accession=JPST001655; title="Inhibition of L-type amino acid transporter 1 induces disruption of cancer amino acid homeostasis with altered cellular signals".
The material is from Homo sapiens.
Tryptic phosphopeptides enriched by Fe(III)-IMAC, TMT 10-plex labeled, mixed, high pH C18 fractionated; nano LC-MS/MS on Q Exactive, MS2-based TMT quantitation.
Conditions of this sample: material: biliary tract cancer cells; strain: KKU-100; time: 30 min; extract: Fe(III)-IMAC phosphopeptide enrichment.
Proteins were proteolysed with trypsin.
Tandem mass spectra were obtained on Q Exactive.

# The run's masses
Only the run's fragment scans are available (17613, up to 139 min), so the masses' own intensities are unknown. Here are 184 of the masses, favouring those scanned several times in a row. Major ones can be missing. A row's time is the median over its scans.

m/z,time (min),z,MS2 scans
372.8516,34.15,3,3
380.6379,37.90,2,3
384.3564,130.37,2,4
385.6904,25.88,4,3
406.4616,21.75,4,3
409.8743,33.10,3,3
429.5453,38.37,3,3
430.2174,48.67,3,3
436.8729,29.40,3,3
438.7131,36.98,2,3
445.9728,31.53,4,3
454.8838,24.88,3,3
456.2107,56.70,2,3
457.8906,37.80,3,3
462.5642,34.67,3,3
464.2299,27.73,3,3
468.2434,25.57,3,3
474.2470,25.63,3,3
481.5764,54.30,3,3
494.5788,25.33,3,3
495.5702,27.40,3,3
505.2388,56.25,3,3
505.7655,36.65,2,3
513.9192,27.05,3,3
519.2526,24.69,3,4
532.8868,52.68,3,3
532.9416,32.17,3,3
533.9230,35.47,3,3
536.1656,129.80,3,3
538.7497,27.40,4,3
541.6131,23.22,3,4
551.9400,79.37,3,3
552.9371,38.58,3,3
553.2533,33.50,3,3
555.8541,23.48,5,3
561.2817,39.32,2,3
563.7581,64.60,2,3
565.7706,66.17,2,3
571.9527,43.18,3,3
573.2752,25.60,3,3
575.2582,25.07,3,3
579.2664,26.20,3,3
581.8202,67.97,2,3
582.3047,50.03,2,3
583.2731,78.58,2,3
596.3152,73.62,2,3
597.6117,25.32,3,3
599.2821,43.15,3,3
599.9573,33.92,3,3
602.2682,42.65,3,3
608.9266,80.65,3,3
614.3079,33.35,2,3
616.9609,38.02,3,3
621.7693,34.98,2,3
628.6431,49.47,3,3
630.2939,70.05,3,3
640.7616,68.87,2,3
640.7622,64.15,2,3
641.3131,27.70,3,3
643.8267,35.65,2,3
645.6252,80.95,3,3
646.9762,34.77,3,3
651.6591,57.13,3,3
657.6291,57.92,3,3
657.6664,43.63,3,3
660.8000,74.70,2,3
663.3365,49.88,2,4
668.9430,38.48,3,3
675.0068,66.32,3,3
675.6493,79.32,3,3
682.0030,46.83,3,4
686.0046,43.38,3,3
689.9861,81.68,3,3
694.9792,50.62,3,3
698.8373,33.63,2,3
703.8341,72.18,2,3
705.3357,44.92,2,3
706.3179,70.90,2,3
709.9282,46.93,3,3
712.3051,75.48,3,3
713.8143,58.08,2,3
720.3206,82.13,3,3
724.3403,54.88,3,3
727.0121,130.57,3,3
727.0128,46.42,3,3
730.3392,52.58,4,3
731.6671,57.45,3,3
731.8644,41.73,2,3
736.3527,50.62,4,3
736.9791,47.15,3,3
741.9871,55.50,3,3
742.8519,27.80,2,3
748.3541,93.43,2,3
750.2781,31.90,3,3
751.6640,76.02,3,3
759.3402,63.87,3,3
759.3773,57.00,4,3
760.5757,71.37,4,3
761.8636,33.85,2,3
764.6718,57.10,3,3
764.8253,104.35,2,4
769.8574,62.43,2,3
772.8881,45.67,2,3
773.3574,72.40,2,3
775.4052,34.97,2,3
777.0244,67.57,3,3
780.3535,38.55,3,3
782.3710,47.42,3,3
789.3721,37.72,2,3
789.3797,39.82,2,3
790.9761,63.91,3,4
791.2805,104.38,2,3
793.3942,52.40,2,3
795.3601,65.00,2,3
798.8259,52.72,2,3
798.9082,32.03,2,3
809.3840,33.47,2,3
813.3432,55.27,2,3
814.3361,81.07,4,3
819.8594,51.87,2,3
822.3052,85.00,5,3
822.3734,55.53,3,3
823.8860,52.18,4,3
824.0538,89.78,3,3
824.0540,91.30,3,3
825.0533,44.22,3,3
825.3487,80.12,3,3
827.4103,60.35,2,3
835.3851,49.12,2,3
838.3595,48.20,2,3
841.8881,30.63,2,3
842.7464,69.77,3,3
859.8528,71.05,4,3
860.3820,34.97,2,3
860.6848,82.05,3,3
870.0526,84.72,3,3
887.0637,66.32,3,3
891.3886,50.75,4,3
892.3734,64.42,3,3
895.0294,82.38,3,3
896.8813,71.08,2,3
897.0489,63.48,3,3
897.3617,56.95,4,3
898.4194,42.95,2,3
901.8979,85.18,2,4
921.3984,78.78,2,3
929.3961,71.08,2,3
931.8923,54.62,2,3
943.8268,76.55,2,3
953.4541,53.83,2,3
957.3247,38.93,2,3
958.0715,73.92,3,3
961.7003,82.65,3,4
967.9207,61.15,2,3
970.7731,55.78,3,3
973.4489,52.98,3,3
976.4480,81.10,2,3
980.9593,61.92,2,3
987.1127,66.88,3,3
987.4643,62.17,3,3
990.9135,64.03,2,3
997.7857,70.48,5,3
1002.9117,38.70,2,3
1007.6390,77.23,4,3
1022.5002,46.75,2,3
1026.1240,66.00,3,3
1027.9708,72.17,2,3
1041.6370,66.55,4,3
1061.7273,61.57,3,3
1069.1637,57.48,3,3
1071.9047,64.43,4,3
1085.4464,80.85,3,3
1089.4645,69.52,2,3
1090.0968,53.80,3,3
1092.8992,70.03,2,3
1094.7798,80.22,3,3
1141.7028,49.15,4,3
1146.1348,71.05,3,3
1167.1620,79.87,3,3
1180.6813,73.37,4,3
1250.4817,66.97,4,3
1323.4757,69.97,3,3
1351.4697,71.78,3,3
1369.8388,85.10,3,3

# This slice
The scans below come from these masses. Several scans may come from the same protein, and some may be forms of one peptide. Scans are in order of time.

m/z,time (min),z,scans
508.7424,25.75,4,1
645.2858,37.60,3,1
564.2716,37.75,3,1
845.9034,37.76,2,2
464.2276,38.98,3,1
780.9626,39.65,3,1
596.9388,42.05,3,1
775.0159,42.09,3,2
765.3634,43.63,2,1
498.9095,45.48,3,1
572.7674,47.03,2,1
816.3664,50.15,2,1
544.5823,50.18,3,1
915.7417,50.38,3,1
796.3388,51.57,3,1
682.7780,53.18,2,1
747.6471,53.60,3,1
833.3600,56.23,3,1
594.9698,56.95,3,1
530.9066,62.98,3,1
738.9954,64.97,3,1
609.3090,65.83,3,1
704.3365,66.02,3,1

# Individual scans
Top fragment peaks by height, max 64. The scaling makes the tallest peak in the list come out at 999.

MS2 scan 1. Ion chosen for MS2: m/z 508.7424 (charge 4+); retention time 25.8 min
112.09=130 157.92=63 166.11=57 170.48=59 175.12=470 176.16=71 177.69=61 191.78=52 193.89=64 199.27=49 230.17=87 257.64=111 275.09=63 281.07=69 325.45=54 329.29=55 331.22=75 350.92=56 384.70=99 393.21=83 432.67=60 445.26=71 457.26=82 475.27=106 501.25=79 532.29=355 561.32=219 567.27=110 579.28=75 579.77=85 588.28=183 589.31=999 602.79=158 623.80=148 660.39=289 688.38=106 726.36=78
Peak labels:
175.12 → y1
166.11 → y2++
331.22 → b1
475.27 → b3
532.29 → b4
589.31 → b5
688.38 → b6
393.21 → y6-H3PO4++
501.25 → y8-H3PO4++
588.28 → y10-H3PO4++
623.80 → y11-H3PO4++
457.26 → b3-H2O
561.32 → a5
660.39 → a6
112.09 → immonium R-NH3
230.17 → cleaved tag
ID: (+229.16)-TGSGGVASSSES(+79.97)NRDRR
Chance of being right: 0.80
Alternatives: (+229.16)-TGSGGVASSS(+79.97)ESNRDRR 0.10
From: Splicing factor 3A subunit 2 (SF3A2, Q15428)

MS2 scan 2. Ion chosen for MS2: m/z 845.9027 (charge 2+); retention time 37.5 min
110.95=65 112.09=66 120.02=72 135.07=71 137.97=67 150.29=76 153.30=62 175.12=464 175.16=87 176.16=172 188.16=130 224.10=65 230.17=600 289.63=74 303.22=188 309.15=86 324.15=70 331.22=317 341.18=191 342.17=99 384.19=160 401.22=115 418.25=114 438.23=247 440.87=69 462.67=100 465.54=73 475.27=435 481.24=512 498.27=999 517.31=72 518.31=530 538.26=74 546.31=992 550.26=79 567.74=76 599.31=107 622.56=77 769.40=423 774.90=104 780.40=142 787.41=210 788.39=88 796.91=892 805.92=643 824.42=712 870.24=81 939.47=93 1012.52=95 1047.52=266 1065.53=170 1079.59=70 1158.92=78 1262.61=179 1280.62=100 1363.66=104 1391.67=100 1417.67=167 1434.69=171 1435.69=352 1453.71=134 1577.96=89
Peak labels:
175.12 → y1
401.22 → y3
498.27 → y4
599.31 → y5
824.42 → y7
331.22 → b1
418.25 → b2
475.27 → b3
546.31 → b4
384.19 → y3-NH3
481.24 → y4-NH3
1047.52 → y10-H3PO4
1262.61 → y13-H3PO4
769.40 → b7-H3PO4
303.22 → a1
518.31 → a4
796.91 → p-H3PO4++
324.15 → internal PPE
112.09 → immonium R-NH3
230.17 → cleaved tag
ID: (+229.16)-TSGAPGS(+79.97)PQTPPER
Chance of being right: 0.95
Alternatives: none in contention
From: Protein HEXIM2 (HEXIM2, Q96MH2)

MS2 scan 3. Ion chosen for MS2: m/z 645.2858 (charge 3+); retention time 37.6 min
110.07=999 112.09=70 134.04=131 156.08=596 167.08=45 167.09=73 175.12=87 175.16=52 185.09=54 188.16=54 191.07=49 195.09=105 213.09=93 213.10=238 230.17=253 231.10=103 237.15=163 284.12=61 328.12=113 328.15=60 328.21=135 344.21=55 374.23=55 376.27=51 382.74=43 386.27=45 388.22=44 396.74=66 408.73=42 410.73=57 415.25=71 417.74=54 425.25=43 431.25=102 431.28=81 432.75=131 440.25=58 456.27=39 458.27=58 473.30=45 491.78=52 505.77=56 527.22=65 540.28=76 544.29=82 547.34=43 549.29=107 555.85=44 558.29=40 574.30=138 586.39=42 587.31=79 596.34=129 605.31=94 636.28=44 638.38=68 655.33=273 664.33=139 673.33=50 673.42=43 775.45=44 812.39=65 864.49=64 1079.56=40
Peak labels:
156.08 → y1
213.10 → y2
328.12 → y3
527.22 → y5
473.30 → b2
237.15 → b2++
586.39 → b3
195.09 → y2-H2O
456.27 → b2-NH3
328.21 → b4-H3PO4++
396.74 → b5-H3PO4++
440.25 → b6-H3PO4++
505.77 → b7-H3PO4++
549.29 → b8-H3PO4++
655.33 → b10-H3PO4++
812.39 → b13-H3PO4++
167.08 → internal SP-H2O
185.09 → internal SP
213.09 → internal PD
284.12 → internal PDA
110.07 → immonium H
112.09 → immonium R-NH3
230.17 → cleaved tag
ID: (+229.16)-SRLS(+79.97)HSMSPDAQDGH
Chance of being right: 0.95
Alternatives: none in contention
From: Cordon-bleu protein-like 1 (COBLL1, Q53SF7)

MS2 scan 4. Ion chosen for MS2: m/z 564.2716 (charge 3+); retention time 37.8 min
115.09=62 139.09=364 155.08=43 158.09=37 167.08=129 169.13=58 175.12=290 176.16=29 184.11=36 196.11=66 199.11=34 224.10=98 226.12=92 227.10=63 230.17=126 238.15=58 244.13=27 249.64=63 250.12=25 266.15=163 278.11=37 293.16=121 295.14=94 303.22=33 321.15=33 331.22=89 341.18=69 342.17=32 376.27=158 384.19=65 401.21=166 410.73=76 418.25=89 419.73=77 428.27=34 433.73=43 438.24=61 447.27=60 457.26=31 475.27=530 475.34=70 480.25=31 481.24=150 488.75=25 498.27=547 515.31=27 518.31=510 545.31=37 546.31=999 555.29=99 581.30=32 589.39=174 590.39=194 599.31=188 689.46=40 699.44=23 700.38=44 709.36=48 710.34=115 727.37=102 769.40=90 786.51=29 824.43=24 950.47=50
The same neutral mass as scan 2, in a different charge state and at about the same time. Shared peaks include that scan's b2, b3, b4, y1, y3, y4, y5 and y7.
Peak labels:
175.12 → y1
401.21 → y3
498.27 → y4
249.64 → y4++
599.31 → y5
727.37 → y6
824.43 → y7
331.22 → b1
418.25 → b2
475.27 → b3
546.31 → b4
700.38 → b6
158.09 → y1-NH3
384.19 → y3-NH3
480.25 → y4-H2O
481.24 → y4-NH3
581.30 → y5-H2O
709.36 → y6-H2O
710.34 → y6-NH3
950.47 → y9-H3PO4
457.26 → b3-H2O
769.40 → b7-H3PO4
303.22 → a1
447.27 → a3
518.31 → a4
155.08 → internal PG
199.11 → internal TP
226.12 → internal PQ
227.10 → internal PE
230.17 → cleaved tag
ID: (+229.16)-TSGAPGS(+79.97)PQTPPER
Chance of being right: 0.99
Alternatives: none in contention
From: Protein HEXIM2 (HEXIM2, Q96MH2)

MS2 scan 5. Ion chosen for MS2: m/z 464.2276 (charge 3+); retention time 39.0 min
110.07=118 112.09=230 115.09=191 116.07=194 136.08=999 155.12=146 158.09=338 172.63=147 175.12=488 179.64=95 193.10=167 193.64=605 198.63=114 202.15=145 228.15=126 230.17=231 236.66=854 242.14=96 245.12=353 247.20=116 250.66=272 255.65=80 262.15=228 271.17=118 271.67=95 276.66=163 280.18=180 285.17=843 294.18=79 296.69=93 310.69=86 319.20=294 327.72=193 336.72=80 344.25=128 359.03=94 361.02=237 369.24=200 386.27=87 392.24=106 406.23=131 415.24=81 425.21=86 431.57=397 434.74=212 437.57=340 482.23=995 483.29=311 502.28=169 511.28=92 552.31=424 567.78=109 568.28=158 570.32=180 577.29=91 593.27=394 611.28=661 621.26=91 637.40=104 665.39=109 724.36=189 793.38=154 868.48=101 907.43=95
Peak labels:
175.12 → y1
262.15 → y2
425.21 → y3
482.23 → y4
611.28 → y5
724.36 → y6
386.27 → b1
193.64 → b1++
250.66 → b2++
158.09 → y1-NH3
245.12 → y2-NH3
593.27 → y5-H2O
793.38 → y7-H3PO4
907.43 → y8-H3PO4
483.29 → b2-NH3
285.17 → b3-H3PO4++
406.23 → b5-H3PO4++
868.48 → b6-H3PO4
434.74 → b6-H3PO4++
431.57 → p-H3PO4+++
112.09 → immonium R-NH3
136.08 → immonium Y
230.17 → cleaved tag
ID: (+229.16)-RNS(+79.97)LEGYSR
Chance of being right: 0.99
Alternatives: none in contention
From: Putative RNA-binding protein 15B (RBM15B, Q8NDT2)

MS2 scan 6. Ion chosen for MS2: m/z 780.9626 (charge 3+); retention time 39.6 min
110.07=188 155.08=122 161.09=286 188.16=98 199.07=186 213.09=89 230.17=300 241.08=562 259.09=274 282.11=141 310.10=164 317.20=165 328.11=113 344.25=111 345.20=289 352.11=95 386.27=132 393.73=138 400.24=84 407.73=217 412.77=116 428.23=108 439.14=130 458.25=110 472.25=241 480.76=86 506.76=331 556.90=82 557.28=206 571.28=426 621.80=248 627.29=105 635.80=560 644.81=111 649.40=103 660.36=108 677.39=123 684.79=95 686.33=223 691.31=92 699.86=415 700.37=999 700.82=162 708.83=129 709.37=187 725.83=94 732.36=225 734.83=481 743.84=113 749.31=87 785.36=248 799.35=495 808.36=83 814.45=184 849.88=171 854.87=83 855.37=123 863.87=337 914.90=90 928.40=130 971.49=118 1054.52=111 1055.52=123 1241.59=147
Peak labels:
161.09 → y2
386.27 → b1
677.39 → b3
814.45 → b4
407.73 → b4++
472.25 → b5++
684.79 → b8++
749.31 → b9++
660.36 → b3-NH3
506.76 → b6-H3PO4++
571.28 → b7-H3PO4++
635.80 → b8-H3PO4++
649.40 → a3
110.07 → immonium H
230.17 → cleaved tag
ID: (+229.16)-RQYHES(+79.97)EEES(+79.97)EEEEAA
Chance of being right: 0.99
Alternatives: none in contention
From: Probable RNA-binding protein EIF1AD (EIF1AD, Q8N9N8)

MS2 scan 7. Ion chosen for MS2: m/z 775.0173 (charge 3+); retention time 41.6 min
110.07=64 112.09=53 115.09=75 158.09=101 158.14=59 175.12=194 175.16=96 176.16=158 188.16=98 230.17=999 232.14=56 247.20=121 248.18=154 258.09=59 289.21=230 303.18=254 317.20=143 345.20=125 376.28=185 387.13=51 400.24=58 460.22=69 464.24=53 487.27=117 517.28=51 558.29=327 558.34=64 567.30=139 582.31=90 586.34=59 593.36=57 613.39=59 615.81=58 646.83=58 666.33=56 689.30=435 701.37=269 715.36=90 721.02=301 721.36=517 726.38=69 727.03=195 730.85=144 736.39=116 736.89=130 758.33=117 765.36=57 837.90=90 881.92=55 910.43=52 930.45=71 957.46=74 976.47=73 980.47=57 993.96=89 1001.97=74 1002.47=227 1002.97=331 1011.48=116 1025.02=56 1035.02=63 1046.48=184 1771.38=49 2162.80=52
Peak labels:
175.12 → y1
232.14 → y2
303.18 → y3
689.30 → y6
317.20 → b1
464.24 → b2
765.36 → b5
158.09 → y1-NH3
758.33 → y7-H3PO4
558.29 → y8-H3PO4++
615.81 → y9-H3PO4++
666.33 → y10-H3PO4++
730.85 → y11-H3PO4++
837.90 → y13-H3PO4++
400.24 → b2-CH4SO
487.27 → b3-CH4SO
586.34 → b4-CH4SO
701.37 → b5-CH4SO
1046.48 → b8-CH4SO
289.21 → a1
387.13 → internal PC(+57.02)E
112.09 → immonium R-NH3
230.17 → cleaved tag
ID: (+229.16)-SM(+15.99)SVDETDK(+229.16)S(+79.97)PC(+57.02)EAGR
Chance of being right: 0.98
Alternatives: none in contention
From: Cordon-bleu protein-like 1 (COBLL1, Q53SF7)

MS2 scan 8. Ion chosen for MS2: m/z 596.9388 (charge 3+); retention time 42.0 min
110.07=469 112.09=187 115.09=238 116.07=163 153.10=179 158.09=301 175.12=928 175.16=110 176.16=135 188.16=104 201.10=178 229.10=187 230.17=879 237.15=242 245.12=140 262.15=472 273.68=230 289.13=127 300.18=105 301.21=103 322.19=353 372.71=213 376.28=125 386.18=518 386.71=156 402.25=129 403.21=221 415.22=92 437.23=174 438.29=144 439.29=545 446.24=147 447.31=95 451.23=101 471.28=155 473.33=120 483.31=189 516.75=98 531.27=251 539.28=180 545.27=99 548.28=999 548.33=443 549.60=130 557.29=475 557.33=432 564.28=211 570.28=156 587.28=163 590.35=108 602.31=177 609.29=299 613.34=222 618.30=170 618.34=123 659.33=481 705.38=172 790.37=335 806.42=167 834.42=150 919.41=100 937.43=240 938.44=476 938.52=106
Peak labels:
175.12 → y1
403.21 → y3
531.27 → y5
602.31 → y6
659.33 → y7
790.37 → y8
919.41 → y9
237.15 → b2++
158.09 → y1-NH3
289.13 → y2-NH3
386.18 → y3-NH3
322.19 → b4-H3PO4++
386.71 → b5-H3PO4++
451.23 → b6-H3PO4++
516.75 → b7-H3PO4++
545.27 → b8-H3PO4++
609.29 → b10-H3PO4++
564.28 → p-H3PO4+++
112.09 → immonium R-NH3
230.17 → cleaved tag
ID: (+229.16)-SRTS(+79.97)EEMGAGAPMR
Chance of being right: 0.75
Alternatives: (+229.16)-SRT(+79.97)SEEMGAGAPMR 0.20
From: Signal peptide peptidase-like 2B (SPPL2B, Q8TCT7)

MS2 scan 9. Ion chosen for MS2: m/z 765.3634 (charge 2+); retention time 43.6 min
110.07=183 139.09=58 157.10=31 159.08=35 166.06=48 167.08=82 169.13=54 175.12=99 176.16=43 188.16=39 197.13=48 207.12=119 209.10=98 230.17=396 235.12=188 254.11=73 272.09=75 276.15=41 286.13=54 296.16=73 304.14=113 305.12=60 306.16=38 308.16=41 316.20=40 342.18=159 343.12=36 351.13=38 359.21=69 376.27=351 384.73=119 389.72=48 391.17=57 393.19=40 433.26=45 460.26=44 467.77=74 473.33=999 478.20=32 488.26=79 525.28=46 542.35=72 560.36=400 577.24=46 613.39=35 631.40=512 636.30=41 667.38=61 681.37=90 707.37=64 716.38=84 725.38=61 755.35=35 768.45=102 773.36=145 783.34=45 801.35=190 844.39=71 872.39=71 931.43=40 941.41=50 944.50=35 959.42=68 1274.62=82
Peak labels:
175.12 → y1
681.37 → y6
359.21 → b1
488.26 → b2
342.18 → y3-NH3
944.50 → y9-H3PO4
460.26 → a2
716.38 → p-H3PO4++
230.17 → cleaved tag
ID: (+229.16)-EEPPS(+79.97)PPQSPR
Chance of being right: 0.90
Alternatives: none in contention
From: Heat shock factor protein 1 (HSF1, Q00613)

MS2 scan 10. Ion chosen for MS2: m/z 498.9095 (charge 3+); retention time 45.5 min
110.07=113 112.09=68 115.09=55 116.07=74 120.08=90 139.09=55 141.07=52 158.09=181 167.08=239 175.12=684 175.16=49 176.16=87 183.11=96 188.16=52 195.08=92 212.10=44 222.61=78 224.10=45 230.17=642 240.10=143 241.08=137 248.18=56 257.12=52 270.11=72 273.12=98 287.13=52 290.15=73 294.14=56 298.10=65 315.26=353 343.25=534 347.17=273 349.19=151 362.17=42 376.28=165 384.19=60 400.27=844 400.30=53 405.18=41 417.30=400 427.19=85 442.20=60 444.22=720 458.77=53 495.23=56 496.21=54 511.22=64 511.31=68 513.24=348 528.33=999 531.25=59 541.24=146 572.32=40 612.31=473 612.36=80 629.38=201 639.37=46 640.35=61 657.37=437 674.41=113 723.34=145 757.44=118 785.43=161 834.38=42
Peak labels:
175.12 → y1
290.15 → y2
347.17 → y3
444.22 → y4
222.61 → y4++
343.25 → b1
400.27 → b2
528.33 → b3
657.37 → b4
785.43 → b5
158.09 → y1-NH3
273.12 → y2-NH3
427.19 → y4-NH3
513.24 → y5-H3PO4
257.12 → y5-H3PO4++
612.31 → y6-H3PO4
511.31 → b3-NH3
639.37 → b4-H2O
640.35 → b4-NH3
315.26 → a1
629.38 → a4
757.44 → a5
270.11 → internal PGD
112.09 → immonium R-NH3
230.17 → cleaved tag
ID: (+229.16)-IGQEQVS(+79.97)PGDR
Chance of being right: 0.99
Alternatives: none in contention
From: Zinc finger protein 264 (ZNF264, O43296)

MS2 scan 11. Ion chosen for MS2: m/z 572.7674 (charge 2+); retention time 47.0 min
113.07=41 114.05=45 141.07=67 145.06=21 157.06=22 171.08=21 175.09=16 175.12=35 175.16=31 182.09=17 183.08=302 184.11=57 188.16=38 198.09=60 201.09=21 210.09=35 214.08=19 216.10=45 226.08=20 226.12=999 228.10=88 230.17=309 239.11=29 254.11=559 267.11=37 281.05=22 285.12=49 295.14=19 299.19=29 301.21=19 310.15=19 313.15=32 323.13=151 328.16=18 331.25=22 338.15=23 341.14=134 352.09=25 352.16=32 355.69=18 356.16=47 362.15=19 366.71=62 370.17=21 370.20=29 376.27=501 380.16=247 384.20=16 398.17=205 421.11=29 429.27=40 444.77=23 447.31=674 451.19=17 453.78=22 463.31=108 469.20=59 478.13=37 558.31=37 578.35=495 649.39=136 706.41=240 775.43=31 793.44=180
Peak labels:
376.27 → y1
447.31 → y2
578.35 → y3
649.39 → y4
706.41 → y5
793.44 → y6
114.05 → b1
281.05 → b2
352.09 → b3
775.43 → y6-H2O
183.08 → b2-H3PO4
254.11 → b3-H3PO4
341.14 → b4-H3PO4
421.11 → b4-H2O
398.17 → b5-H3PO4
478.13 → b5-H2O
469.20 → b6-H3PO4
145.06 → internal SG
198.09 → internal ASG-H2O
216.10 → internal ASG
230.17 → cleaved tag
ID: (+42.01)-AS(+79.97)ASGAMAK(+229.16)
Chance of being right: 0.99
Alternatives: none in contention
From: Vesicle-associated membrane protein-associated protein A (VAPA, Q9P0L0)

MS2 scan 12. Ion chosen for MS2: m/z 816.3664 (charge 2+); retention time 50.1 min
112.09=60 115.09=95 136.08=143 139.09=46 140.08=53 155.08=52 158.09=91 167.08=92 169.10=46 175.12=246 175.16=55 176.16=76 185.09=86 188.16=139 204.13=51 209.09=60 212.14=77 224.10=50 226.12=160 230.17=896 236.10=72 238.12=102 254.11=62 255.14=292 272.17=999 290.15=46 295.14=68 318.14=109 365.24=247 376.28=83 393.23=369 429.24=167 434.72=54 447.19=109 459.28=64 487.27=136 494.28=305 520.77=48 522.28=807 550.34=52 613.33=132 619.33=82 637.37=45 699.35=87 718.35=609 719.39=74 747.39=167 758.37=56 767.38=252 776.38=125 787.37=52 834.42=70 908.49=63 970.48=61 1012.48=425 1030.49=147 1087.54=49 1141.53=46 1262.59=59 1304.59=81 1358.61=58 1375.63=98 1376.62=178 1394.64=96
Peak labels:
175.12 → y1
272.17 → y2
718.35 → y6
393.23 → b1
522.28 → b2
619.33 → b3
747.39 → b4
158.09 → y1-NH3
255.14 → y2-NH3
787.37 → y7-H3PO4
1012.48 → y9-H3PO4
1141.53 → y10-H3PO4
970.48 → b7-H3PO4
1262.59 → b9-H3PO4
365.24 → a1
494.28 → a2
719.39 → a4
767.38 → p-H3PO4++
155.08 → internal PG
226.12 → internal PQ
318.14 → internal PGY
447.19 → internal PGYE
112.09 → immonium R-NH3
136.08 → immonium Y
230.17 → cleaved tag
ID: (+229.16)-YEPQS(+79.97)PGYEPR
Chance of being right: 0.99
Alternatives: none in contention
From: Zinc finger protein 768 (ZNF768, Q9H5H4)

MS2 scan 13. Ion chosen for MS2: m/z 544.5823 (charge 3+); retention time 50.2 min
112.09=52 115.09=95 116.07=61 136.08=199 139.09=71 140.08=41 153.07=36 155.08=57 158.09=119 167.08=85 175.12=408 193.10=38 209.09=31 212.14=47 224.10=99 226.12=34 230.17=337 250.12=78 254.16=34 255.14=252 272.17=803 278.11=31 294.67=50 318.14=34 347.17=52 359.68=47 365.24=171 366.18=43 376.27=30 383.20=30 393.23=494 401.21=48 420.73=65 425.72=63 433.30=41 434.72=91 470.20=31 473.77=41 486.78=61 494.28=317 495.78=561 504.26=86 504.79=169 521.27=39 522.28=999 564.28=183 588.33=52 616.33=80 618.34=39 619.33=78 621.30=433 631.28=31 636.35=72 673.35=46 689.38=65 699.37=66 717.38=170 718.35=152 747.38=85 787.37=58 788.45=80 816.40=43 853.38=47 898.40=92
Same neutral mass as scan 12, at another charge and at about the same time. The peaks in common include scan 12's b1, b2, b3, b4, y1, y2 and y6.
Peak labels:
175.12 → y1
272.17 → y2
401.21 → y3
564.28 → y4
621.30 → y5
718.35 → y6
359.68 → y6++
393.23 → b1
522.28 → b2
619.33 → b3
747.38 → b4
158.09 → y1-NH3
254.16 → y2-H2O
255.14 → y2-NH3
383.20 → y3-H2O
787.37 → y7-H3PO4
504.26 → b2-H2O
365.24 → a1
494.28 → a2
155.08 → internal PG
226.12 → internal PQ
318.14 → internal PGY
112.09 → immonium R-NH3
136.08 → immonium Y
230.17 → cleaved tag
ID: (+229.16)-YEPQS(+79.97)PGYEPR
Chance of being right: 0.99
Alternatives: none in contention
From: Zinc finger protein 768 (ZNF768, Q9H5H4)

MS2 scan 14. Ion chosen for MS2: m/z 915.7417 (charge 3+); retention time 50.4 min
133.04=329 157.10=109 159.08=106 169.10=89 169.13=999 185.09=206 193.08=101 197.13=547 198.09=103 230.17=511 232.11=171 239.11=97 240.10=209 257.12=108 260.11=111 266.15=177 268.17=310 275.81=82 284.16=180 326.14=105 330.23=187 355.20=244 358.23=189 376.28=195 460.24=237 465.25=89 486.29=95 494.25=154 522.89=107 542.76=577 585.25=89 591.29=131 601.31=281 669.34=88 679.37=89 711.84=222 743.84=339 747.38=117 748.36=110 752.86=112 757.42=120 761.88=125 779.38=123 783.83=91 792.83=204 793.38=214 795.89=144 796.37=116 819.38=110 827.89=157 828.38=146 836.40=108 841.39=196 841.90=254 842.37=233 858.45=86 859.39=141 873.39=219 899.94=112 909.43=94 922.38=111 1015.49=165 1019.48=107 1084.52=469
Peak labels:
193.08 → y2
460.24 → y5
358.23 → b1
486.29 → b3
601.31 → b4
757.42 → b5
1015.49 → b7
792.83 → b12++
842.37 → b13++
922.38 → b14++
1084.52 → b8-H3PO4
542.76 → b8-H3PO4++
591.29 → b9-H3PO4++
743.84 → b12-H3PO4++
783.83 → b12-H2O++
793.38 → b13-H3PO4++
873.39 → b14-H3PO4++
330.23 → a1
266.15 → internal SPV-H2O
268.17 → internal PVA
284.16 → internal SPV
355.20 → internal SPVA
133.04 → immonium C(cam)
230.17 → cleaved tag
ID: (+229.16)-QGADREES(+79.97)PM(+15.99)TGVC(+57.02)VQQSPVASS
Chance of being right: 0.99
Alternatives: none in contention
From: Dual specificity tyrosine-phosphorylation-regulated kinase 1A (DYRK1A, Q13627)

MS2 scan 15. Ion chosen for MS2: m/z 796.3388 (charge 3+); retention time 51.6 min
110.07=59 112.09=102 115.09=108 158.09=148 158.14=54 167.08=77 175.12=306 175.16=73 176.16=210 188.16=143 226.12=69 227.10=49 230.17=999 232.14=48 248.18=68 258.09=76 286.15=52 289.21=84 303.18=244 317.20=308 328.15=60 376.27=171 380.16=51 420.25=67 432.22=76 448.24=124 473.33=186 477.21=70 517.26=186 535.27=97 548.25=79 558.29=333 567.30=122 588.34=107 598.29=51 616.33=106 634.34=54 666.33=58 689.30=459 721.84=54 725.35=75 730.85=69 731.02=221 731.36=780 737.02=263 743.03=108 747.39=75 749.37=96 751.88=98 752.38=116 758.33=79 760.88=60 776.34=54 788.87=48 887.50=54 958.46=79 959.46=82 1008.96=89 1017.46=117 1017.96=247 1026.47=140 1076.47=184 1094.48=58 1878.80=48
Relative to scan 7, this peptide measures about 63.96 Da heavier. Shared peaks include scan 7's b1, y1, y2, y3 and y6.
Peak labels:
175.12 → y1
232.14 → y2
303.18 → y3
432.22 → y4
689.30 → y6
317.20 → b1
448.24 → b2
535.27 → b3
634.34 → b4
749.37 → b5
158.09 → y1-NH3
286.15 → y3-NH3
758.33 → y7-H3PO4
558.29 → y8-H3PO4++
517.26 → b3-H2O
616.33 → b4-H2O
731.36 → b5-H2O
1076.47 → b8-H3PO4
289.21 → a1
420.25 → a2
258.09 → internal PC(+57.02)
112.09 → immonium R-NH3
230.17 → cleaved tag
ID: (+229.16)-SMSVDET(+79.97)DK(+229.16)S(+79.97)PC(+57.02)EAGR
Chance of being right: 0.60
Alternatives: (+229.16)-SMS(+79.97)VDETDK(+229.16)S(+79.97)PC(+57.02)EAGR 0.40
From: Cordon-bleu protein-like 1 (COBLL1, Q53SF7)

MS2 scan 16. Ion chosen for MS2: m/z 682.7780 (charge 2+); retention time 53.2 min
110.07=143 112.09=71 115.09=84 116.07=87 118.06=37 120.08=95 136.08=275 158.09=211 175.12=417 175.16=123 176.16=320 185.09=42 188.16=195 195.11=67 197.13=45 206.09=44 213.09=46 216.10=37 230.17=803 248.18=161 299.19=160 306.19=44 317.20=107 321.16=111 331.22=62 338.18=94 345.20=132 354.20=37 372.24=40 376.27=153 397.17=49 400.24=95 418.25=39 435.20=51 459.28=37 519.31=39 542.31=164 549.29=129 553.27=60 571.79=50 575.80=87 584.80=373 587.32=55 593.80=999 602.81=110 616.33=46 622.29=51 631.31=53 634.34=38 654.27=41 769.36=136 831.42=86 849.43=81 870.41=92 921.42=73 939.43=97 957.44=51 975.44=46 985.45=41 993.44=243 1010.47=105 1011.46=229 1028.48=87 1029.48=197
Peak labels:
175.12 → y1
338.18 → y2
553.27 → y4
397.17 → b1
158.09 → y1-NH3
321.16 → y2-NH3
435.20 → y3-NH3
622.29 → y5-H3PO4
769.36 → y6-H3PO4
870.41 → y7-H3PO4
400.24 → b2-H3PO4
112.09 → immonium R-NH3
120.08 → immonium F
136.08 → immonium Y
230.17 → cleaved tag
ID: (+229.16)-S(+79.97)TFS(+79.97)TNYR
Chance of being right: 0.65
Alternatives: (+229.16)-S(+79.97)TFST(+79.97)NYR 0.30
From: Keratin, type I cytoskeletal 18 (KRT18, P05783) (or a close relative)

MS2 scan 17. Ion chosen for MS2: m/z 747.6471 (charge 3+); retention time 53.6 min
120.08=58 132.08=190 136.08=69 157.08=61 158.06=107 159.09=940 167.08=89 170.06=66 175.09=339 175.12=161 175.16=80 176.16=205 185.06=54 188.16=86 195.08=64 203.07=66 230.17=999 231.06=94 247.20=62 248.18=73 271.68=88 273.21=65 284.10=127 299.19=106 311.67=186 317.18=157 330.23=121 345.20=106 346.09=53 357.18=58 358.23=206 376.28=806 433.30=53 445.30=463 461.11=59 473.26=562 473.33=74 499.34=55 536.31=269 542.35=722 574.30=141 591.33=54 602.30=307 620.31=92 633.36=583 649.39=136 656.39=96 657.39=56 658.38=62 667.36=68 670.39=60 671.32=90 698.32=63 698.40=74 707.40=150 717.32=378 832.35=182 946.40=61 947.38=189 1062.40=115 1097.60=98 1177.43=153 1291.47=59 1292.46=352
Peak labels: -
ID: no reliable match

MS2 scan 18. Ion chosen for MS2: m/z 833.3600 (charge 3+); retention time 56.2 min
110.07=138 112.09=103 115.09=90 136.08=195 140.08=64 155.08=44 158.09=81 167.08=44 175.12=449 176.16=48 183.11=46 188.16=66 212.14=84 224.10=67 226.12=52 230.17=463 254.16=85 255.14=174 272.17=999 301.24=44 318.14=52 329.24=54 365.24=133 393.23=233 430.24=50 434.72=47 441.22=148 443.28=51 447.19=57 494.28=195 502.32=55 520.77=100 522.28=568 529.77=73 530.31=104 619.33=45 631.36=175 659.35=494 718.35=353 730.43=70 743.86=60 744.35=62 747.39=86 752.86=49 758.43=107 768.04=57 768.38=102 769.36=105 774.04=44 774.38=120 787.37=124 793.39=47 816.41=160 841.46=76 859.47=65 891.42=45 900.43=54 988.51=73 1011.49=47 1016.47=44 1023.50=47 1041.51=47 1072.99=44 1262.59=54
Relative to scan 13, the neutral mass is about 866.33 Da heavier. Recurring here: scan 13's b1, b2, b3, b4, y1, y2 and y6.
Peak labels:
175.12 → y1
272.17 → y2
718.35 → y6
393.23 → b1
522.28 → b2
619.33 → b3
747.39 → b4
158.09 → y1-NH3
254.16 → y2-H2O
255.14 → y2-NH3
787.37 → y7-H3PO4
520.77 → y9-H3PO4++
743.86 → y13-H3PO4++
816.41 → b5-H3PO4
1262.59 → b9-H3PO4
365.24 → a1
494.28 → a2
155.08 → internal PG
226.12 → internal PQ
318.14 → internal PGY
447.19 → internal PGYE
112.09 → immonium R-NH3
136.08 → immonium Y
230.17 → cleaved tag
744.35 → y13-H3PO4++ 13C
ID: (+229.16)-YEPQS(+79.97)PGYEPRS(+79.97)PGYEPR
Chance of being right: 0.98
Alternatives: none in contention
From: Zinc finger protein 768 (ZNF768, Q9H5H4)

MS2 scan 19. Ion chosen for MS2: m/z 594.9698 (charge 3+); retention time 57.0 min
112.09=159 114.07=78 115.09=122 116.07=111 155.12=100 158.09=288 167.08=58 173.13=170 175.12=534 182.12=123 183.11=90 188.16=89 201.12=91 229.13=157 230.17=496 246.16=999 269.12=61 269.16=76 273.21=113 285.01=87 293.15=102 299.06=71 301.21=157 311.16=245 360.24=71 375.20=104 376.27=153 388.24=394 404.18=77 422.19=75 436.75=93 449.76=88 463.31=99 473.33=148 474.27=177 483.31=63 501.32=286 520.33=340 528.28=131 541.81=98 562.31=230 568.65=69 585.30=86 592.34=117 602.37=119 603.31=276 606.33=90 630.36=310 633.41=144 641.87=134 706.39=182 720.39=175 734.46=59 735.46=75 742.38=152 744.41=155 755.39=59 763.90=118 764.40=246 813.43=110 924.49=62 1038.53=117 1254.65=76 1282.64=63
Peak labels:
175.12 → y1
246.16 → y2
375.20 → y3
474.27 → y4
603.31 → y5
436.75 → y7++
301.21 → b1
388.24 → b2
501.32 → b3
630.36 → b4
744.41 → b5
158.09 → y1-NH3
229.13 → y2-NH3
585.30 → y5-H2O
742.38 → y6-NH3
528.28 → y9-H3PO4++
483.31 → b3-H2O
813.43 → b6-H3PO4
541.81 → b8-H3PO4++
606.33 → b9-H3PO4++
720.39 → b11-H3PO4++
273.21 → a1
360.24 → a2
473.33 → a3
602.37 → a4
562.31 → p-H3PO4+++
173.13 → internal SL-CO
183.11 → internal SL-H2O
201.12 → internal SL
112.09 → immonium R-NH3
230.17 → cleaved tag
ID: (+229.16)-ASLENS(+79.97)LREVEAR
Chance of being right: 0.99
Alternatives: none in contention
From: Keratin, type I cytoskeletal 18 (KRT18, P05783) (or a close relative)

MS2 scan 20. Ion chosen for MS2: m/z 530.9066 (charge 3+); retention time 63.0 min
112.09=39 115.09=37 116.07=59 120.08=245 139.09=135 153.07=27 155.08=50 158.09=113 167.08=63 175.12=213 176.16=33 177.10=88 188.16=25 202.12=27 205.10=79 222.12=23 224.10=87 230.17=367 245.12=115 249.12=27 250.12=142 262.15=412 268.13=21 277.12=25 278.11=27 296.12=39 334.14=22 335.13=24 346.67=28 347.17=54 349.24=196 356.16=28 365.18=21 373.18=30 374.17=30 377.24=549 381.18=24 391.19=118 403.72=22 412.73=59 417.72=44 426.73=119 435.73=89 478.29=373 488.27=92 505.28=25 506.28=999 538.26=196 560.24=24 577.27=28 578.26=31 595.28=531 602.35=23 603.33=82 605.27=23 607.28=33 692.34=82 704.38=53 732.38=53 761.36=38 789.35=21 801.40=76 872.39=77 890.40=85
Peak labels:
175.12 → y1
262.15 → y2
391.19 → y3
538.26 → y4
595.28 → y5
692.34 → y6
346.67 → y6++
377.24 → b1
506.28 → b2
603.33 → b3
732.38 → b4
158.09 → y1-NH3
245.12 → y2-NH3
373.18 → y3-H2O
374.17 → y3-NH3
577.27 → y5-H2O
578.26 → y5-NH3
761.36 → y7-H3PO4
381.18 → y7-H3PO4++
890.40 → y8-H3PO4
488.27 → b2-H2O
801.40 → b5-H3PO4
349.24 → a1
478.29 → a2
704.38 → a4
155.08 → internal PG
177.10 → internal GF-CO
205.10 → internal GF
249.12 → internal FE-CO
277.12 → internal FE
334.14 → internal GFE
112.09 → immonium R-NH3
120.08 → immonium F
230.17 → cleaved tag
ID: (+229.16)-FEPES(+79.97)PGFESR
Chance of being right: 0.99
Alternatives: none in contention
From: Zinc finger protein 768 (ZNF768, Q9H5H4)

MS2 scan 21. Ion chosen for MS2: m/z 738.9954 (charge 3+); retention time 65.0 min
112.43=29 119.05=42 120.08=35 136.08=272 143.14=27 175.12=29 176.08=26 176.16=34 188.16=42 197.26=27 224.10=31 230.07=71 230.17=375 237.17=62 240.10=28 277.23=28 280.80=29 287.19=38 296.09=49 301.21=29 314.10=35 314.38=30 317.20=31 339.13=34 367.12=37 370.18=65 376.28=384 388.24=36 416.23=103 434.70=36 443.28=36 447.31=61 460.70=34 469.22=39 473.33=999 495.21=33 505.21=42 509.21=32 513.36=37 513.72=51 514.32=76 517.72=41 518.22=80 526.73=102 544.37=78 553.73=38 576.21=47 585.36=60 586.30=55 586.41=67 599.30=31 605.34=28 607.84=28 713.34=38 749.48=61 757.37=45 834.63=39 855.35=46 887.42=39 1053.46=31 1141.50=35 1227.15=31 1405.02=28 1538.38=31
Peak labels:
376.28 → y1
473.33 → y2
237.17 → y2++
586.41 → y3
749.48 → y4
287.19 → b1
416.23 → b2
855.35 → b6
586.30 → b4-H3PO4
757.37 → b6-H3PO4
388.24 → a2
136.08 → immonium Y
230.17 → cleaved tag
ID: (+229.16)-GETS(+79.97)GNES(+79.97)DAEYLPK(+229.16)
Chance of being right: 0.60
Alternatives: (+229.16)-GET(+79.97)SGNES(+79.97)DAEYLPK(+229.16) 0.40
From: DENN domain-containing protein 2C (DENND2C, Q68D51)

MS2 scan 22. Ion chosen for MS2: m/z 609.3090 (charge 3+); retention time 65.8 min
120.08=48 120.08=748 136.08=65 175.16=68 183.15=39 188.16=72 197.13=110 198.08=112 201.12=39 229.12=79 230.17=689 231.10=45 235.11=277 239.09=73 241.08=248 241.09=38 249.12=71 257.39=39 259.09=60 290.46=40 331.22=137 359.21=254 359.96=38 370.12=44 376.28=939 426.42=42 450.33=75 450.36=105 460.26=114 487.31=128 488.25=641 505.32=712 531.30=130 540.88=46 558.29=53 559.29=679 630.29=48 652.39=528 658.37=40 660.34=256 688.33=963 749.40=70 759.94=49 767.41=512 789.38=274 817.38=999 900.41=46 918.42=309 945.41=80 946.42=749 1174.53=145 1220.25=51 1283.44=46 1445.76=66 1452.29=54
Peak labels:
376.28 → y1
505.32 → y2
652.39 → y3
767.41 → y4
359.21 → b1
488.25 → b2
559.29 → b3
688.33 → b4
817.38 → b5
946.42 → b6
1174.53 → b8
487.31 → y2-H2O
749.40 → y4-H2O
331.22 → a1
460.26 → a2
531.30 → a3
660.34 → a4
789.38 → a5
918.42 → a6
201.12 → internal ID-CO
229.12 → internal ID
231.10 → internal EE-CO
241.08 → internal EE-H2O
259.09 → internal EE
120.08 → immonium F
230.17 → cleaved tag
ID: (+229.16)-EEAEEEIDFEK(+229.16)
Chance of being right: 0.99
Alternatives: none in contention
From: Superkiller complex protein 2 (SKIC2, Q15477)

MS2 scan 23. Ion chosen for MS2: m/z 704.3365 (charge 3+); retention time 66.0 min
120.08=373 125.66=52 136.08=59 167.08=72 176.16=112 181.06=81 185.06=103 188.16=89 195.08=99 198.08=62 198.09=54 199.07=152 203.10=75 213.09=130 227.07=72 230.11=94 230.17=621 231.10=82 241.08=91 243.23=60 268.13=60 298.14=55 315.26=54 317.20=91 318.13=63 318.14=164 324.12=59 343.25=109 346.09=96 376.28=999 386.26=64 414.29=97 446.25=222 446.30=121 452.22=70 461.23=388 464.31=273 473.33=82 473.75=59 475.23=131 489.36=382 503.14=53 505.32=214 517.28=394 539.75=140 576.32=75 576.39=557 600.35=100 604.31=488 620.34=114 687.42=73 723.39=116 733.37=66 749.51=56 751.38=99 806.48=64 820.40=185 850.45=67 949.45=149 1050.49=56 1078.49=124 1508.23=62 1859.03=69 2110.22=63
Peak labels:
376.28 → y1
489.36 → y2
576.39 → y3
806.48 → y5
317.20 → b1
446.25 → b2
517.28 → b3
604.31 → b4
751.38 → b5
687.42 → y4-H2O
733.37 → b5-H2O
820.40 → b6-H3PO4
949.45 → b7-H3PO4
1078.49 → b8-H3PO4
576.32 → a4
723.39 → a5
203.10 → internal ET-CO
213.09 → internal ET-H2O
231.10 → internal ET
318.13 → internal TES
120.08 → immonium F
230.17 → cleaved tag
ID: (+229.16)-SEASFS(+79.97)EEETESLK(+229.16)
Chance of being right: 0.90
Alternatives: none in contention
From: Cullin-9 (CUL9, Q8IWT3)

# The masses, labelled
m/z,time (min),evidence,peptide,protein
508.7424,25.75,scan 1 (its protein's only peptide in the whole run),(+229.16)-TGSGGVASSSES(+79.97)NRDRR (site uncertain),SF3A2 (rests on one peptide)
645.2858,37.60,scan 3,(+229.16)-SRLS(+79.97)HSMSPDAQDGH,COBLL1
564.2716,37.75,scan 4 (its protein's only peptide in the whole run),(+229.16)-TSGAPGS(+79.97)PQTPPER,HEXIM2 (rests on one peptide)
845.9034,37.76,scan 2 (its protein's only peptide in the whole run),(+229.16)-TSGAPGS(+79.97)PQTPPER,HEXIM2 (rests on one peptide)
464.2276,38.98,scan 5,(+229.16)-RNS(+79.97)LEGYSR,RBM15B
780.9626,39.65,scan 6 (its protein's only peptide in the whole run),(+229.16)-RQYHES(+79.97)EEES(+79.97)EEEEAA,EIF1AD (rests on one peptide)
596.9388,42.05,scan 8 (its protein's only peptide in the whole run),(+229.16)-SRTS(+79.97)EEMGAGAPMR (site uncertain),SPPL2B (rests on one peptide)
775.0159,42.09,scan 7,(+229.16)-SM(+15.99)SVDETDK(+229.16)S(+79.97)PC(+57.02)EAGR,COBLL1
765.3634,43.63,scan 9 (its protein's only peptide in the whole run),(+229.16)-EEPPS(+79.97)PPQSPR,HSF1 (rests on one peptide)
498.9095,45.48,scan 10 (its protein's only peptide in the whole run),(+229.16)-IGQEQVS(+79.97)PGDR,ZNF264 (rests on one peptide)
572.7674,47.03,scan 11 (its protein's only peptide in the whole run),(+42.01)-AS(+79.97)ASGAMAK(+229.16),VAPA (rests on one peptide)
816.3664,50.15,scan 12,(+229.16)-YEPQS(+79.97)PGYEPR,ZNF768
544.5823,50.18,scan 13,(+229.16)-YEPQS(+79.97)PGYEPR,ZNF768
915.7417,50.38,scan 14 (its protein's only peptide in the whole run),(+229.16)-QGADREES(+79.97)PM(+15.99)TGVC(+57.02)VQQSPVASS,DYRK1A (rests on one peptide)
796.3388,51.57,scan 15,(+229.16)-SMSVDET(+79.97)DK(+229.16)S(+79.97)PC(+57.02)EAGR (site uncertain),COBLL1
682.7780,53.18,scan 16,(+229.16)-S(+79.97)TFS(+79.97)TNYR (site uncertain),KRT18 (or a close relative)
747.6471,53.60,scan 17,unassigned,-
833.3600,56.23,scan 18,(+229.16)-YEPQS(+79.97)PGYEPRS(+79.97)PGYEPR,ZNF768
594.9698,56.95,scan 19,(+229.16)-ASLENS(+79.97)LREVEAR,KRT18 (or a close relative)
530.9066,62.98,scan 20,(+229.16)-FEPES(+79.97)PGFESR,ZNF768
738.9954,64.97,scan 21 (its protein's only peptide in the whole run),(+229.16)-GETS(+79.97)GNES(+79.97)DAEYLPK(+229.16) (site uncertain),DENND2C (rests on one peptide)
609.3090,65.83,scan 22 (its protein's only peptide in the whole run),(+229.16)-EEAEEEIDFEK(+229.16),SKIC2 (rests on one peptide)
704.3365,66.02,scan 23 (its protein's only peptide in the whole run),(+229.16)-SEASFS(+79.97)EEETESLK(+229.16),CUL9 (rests on one peptide)

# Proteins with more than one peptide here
- Scans 3, 7 and 15: 2 peptides of Cordon-bleu protein-like 1 (COBLL1, Q53SF7). These scans cover residues 324-339 and 1114-1128 of its 1128 residues.
- Scans 12, 13, 18 and 20: 3 peptides of Zinc finger protein 768 (ZNF768, Q9H5H4). These scans cover residues 79-89 and 121-138 of its 540 residues.
- Scans 16 and 19: 2 peptides of Keratin, type I cytoskeletal 18 (KRT18, P05783). These scans cover residues 7-14 and 318-330 of its 430 residues.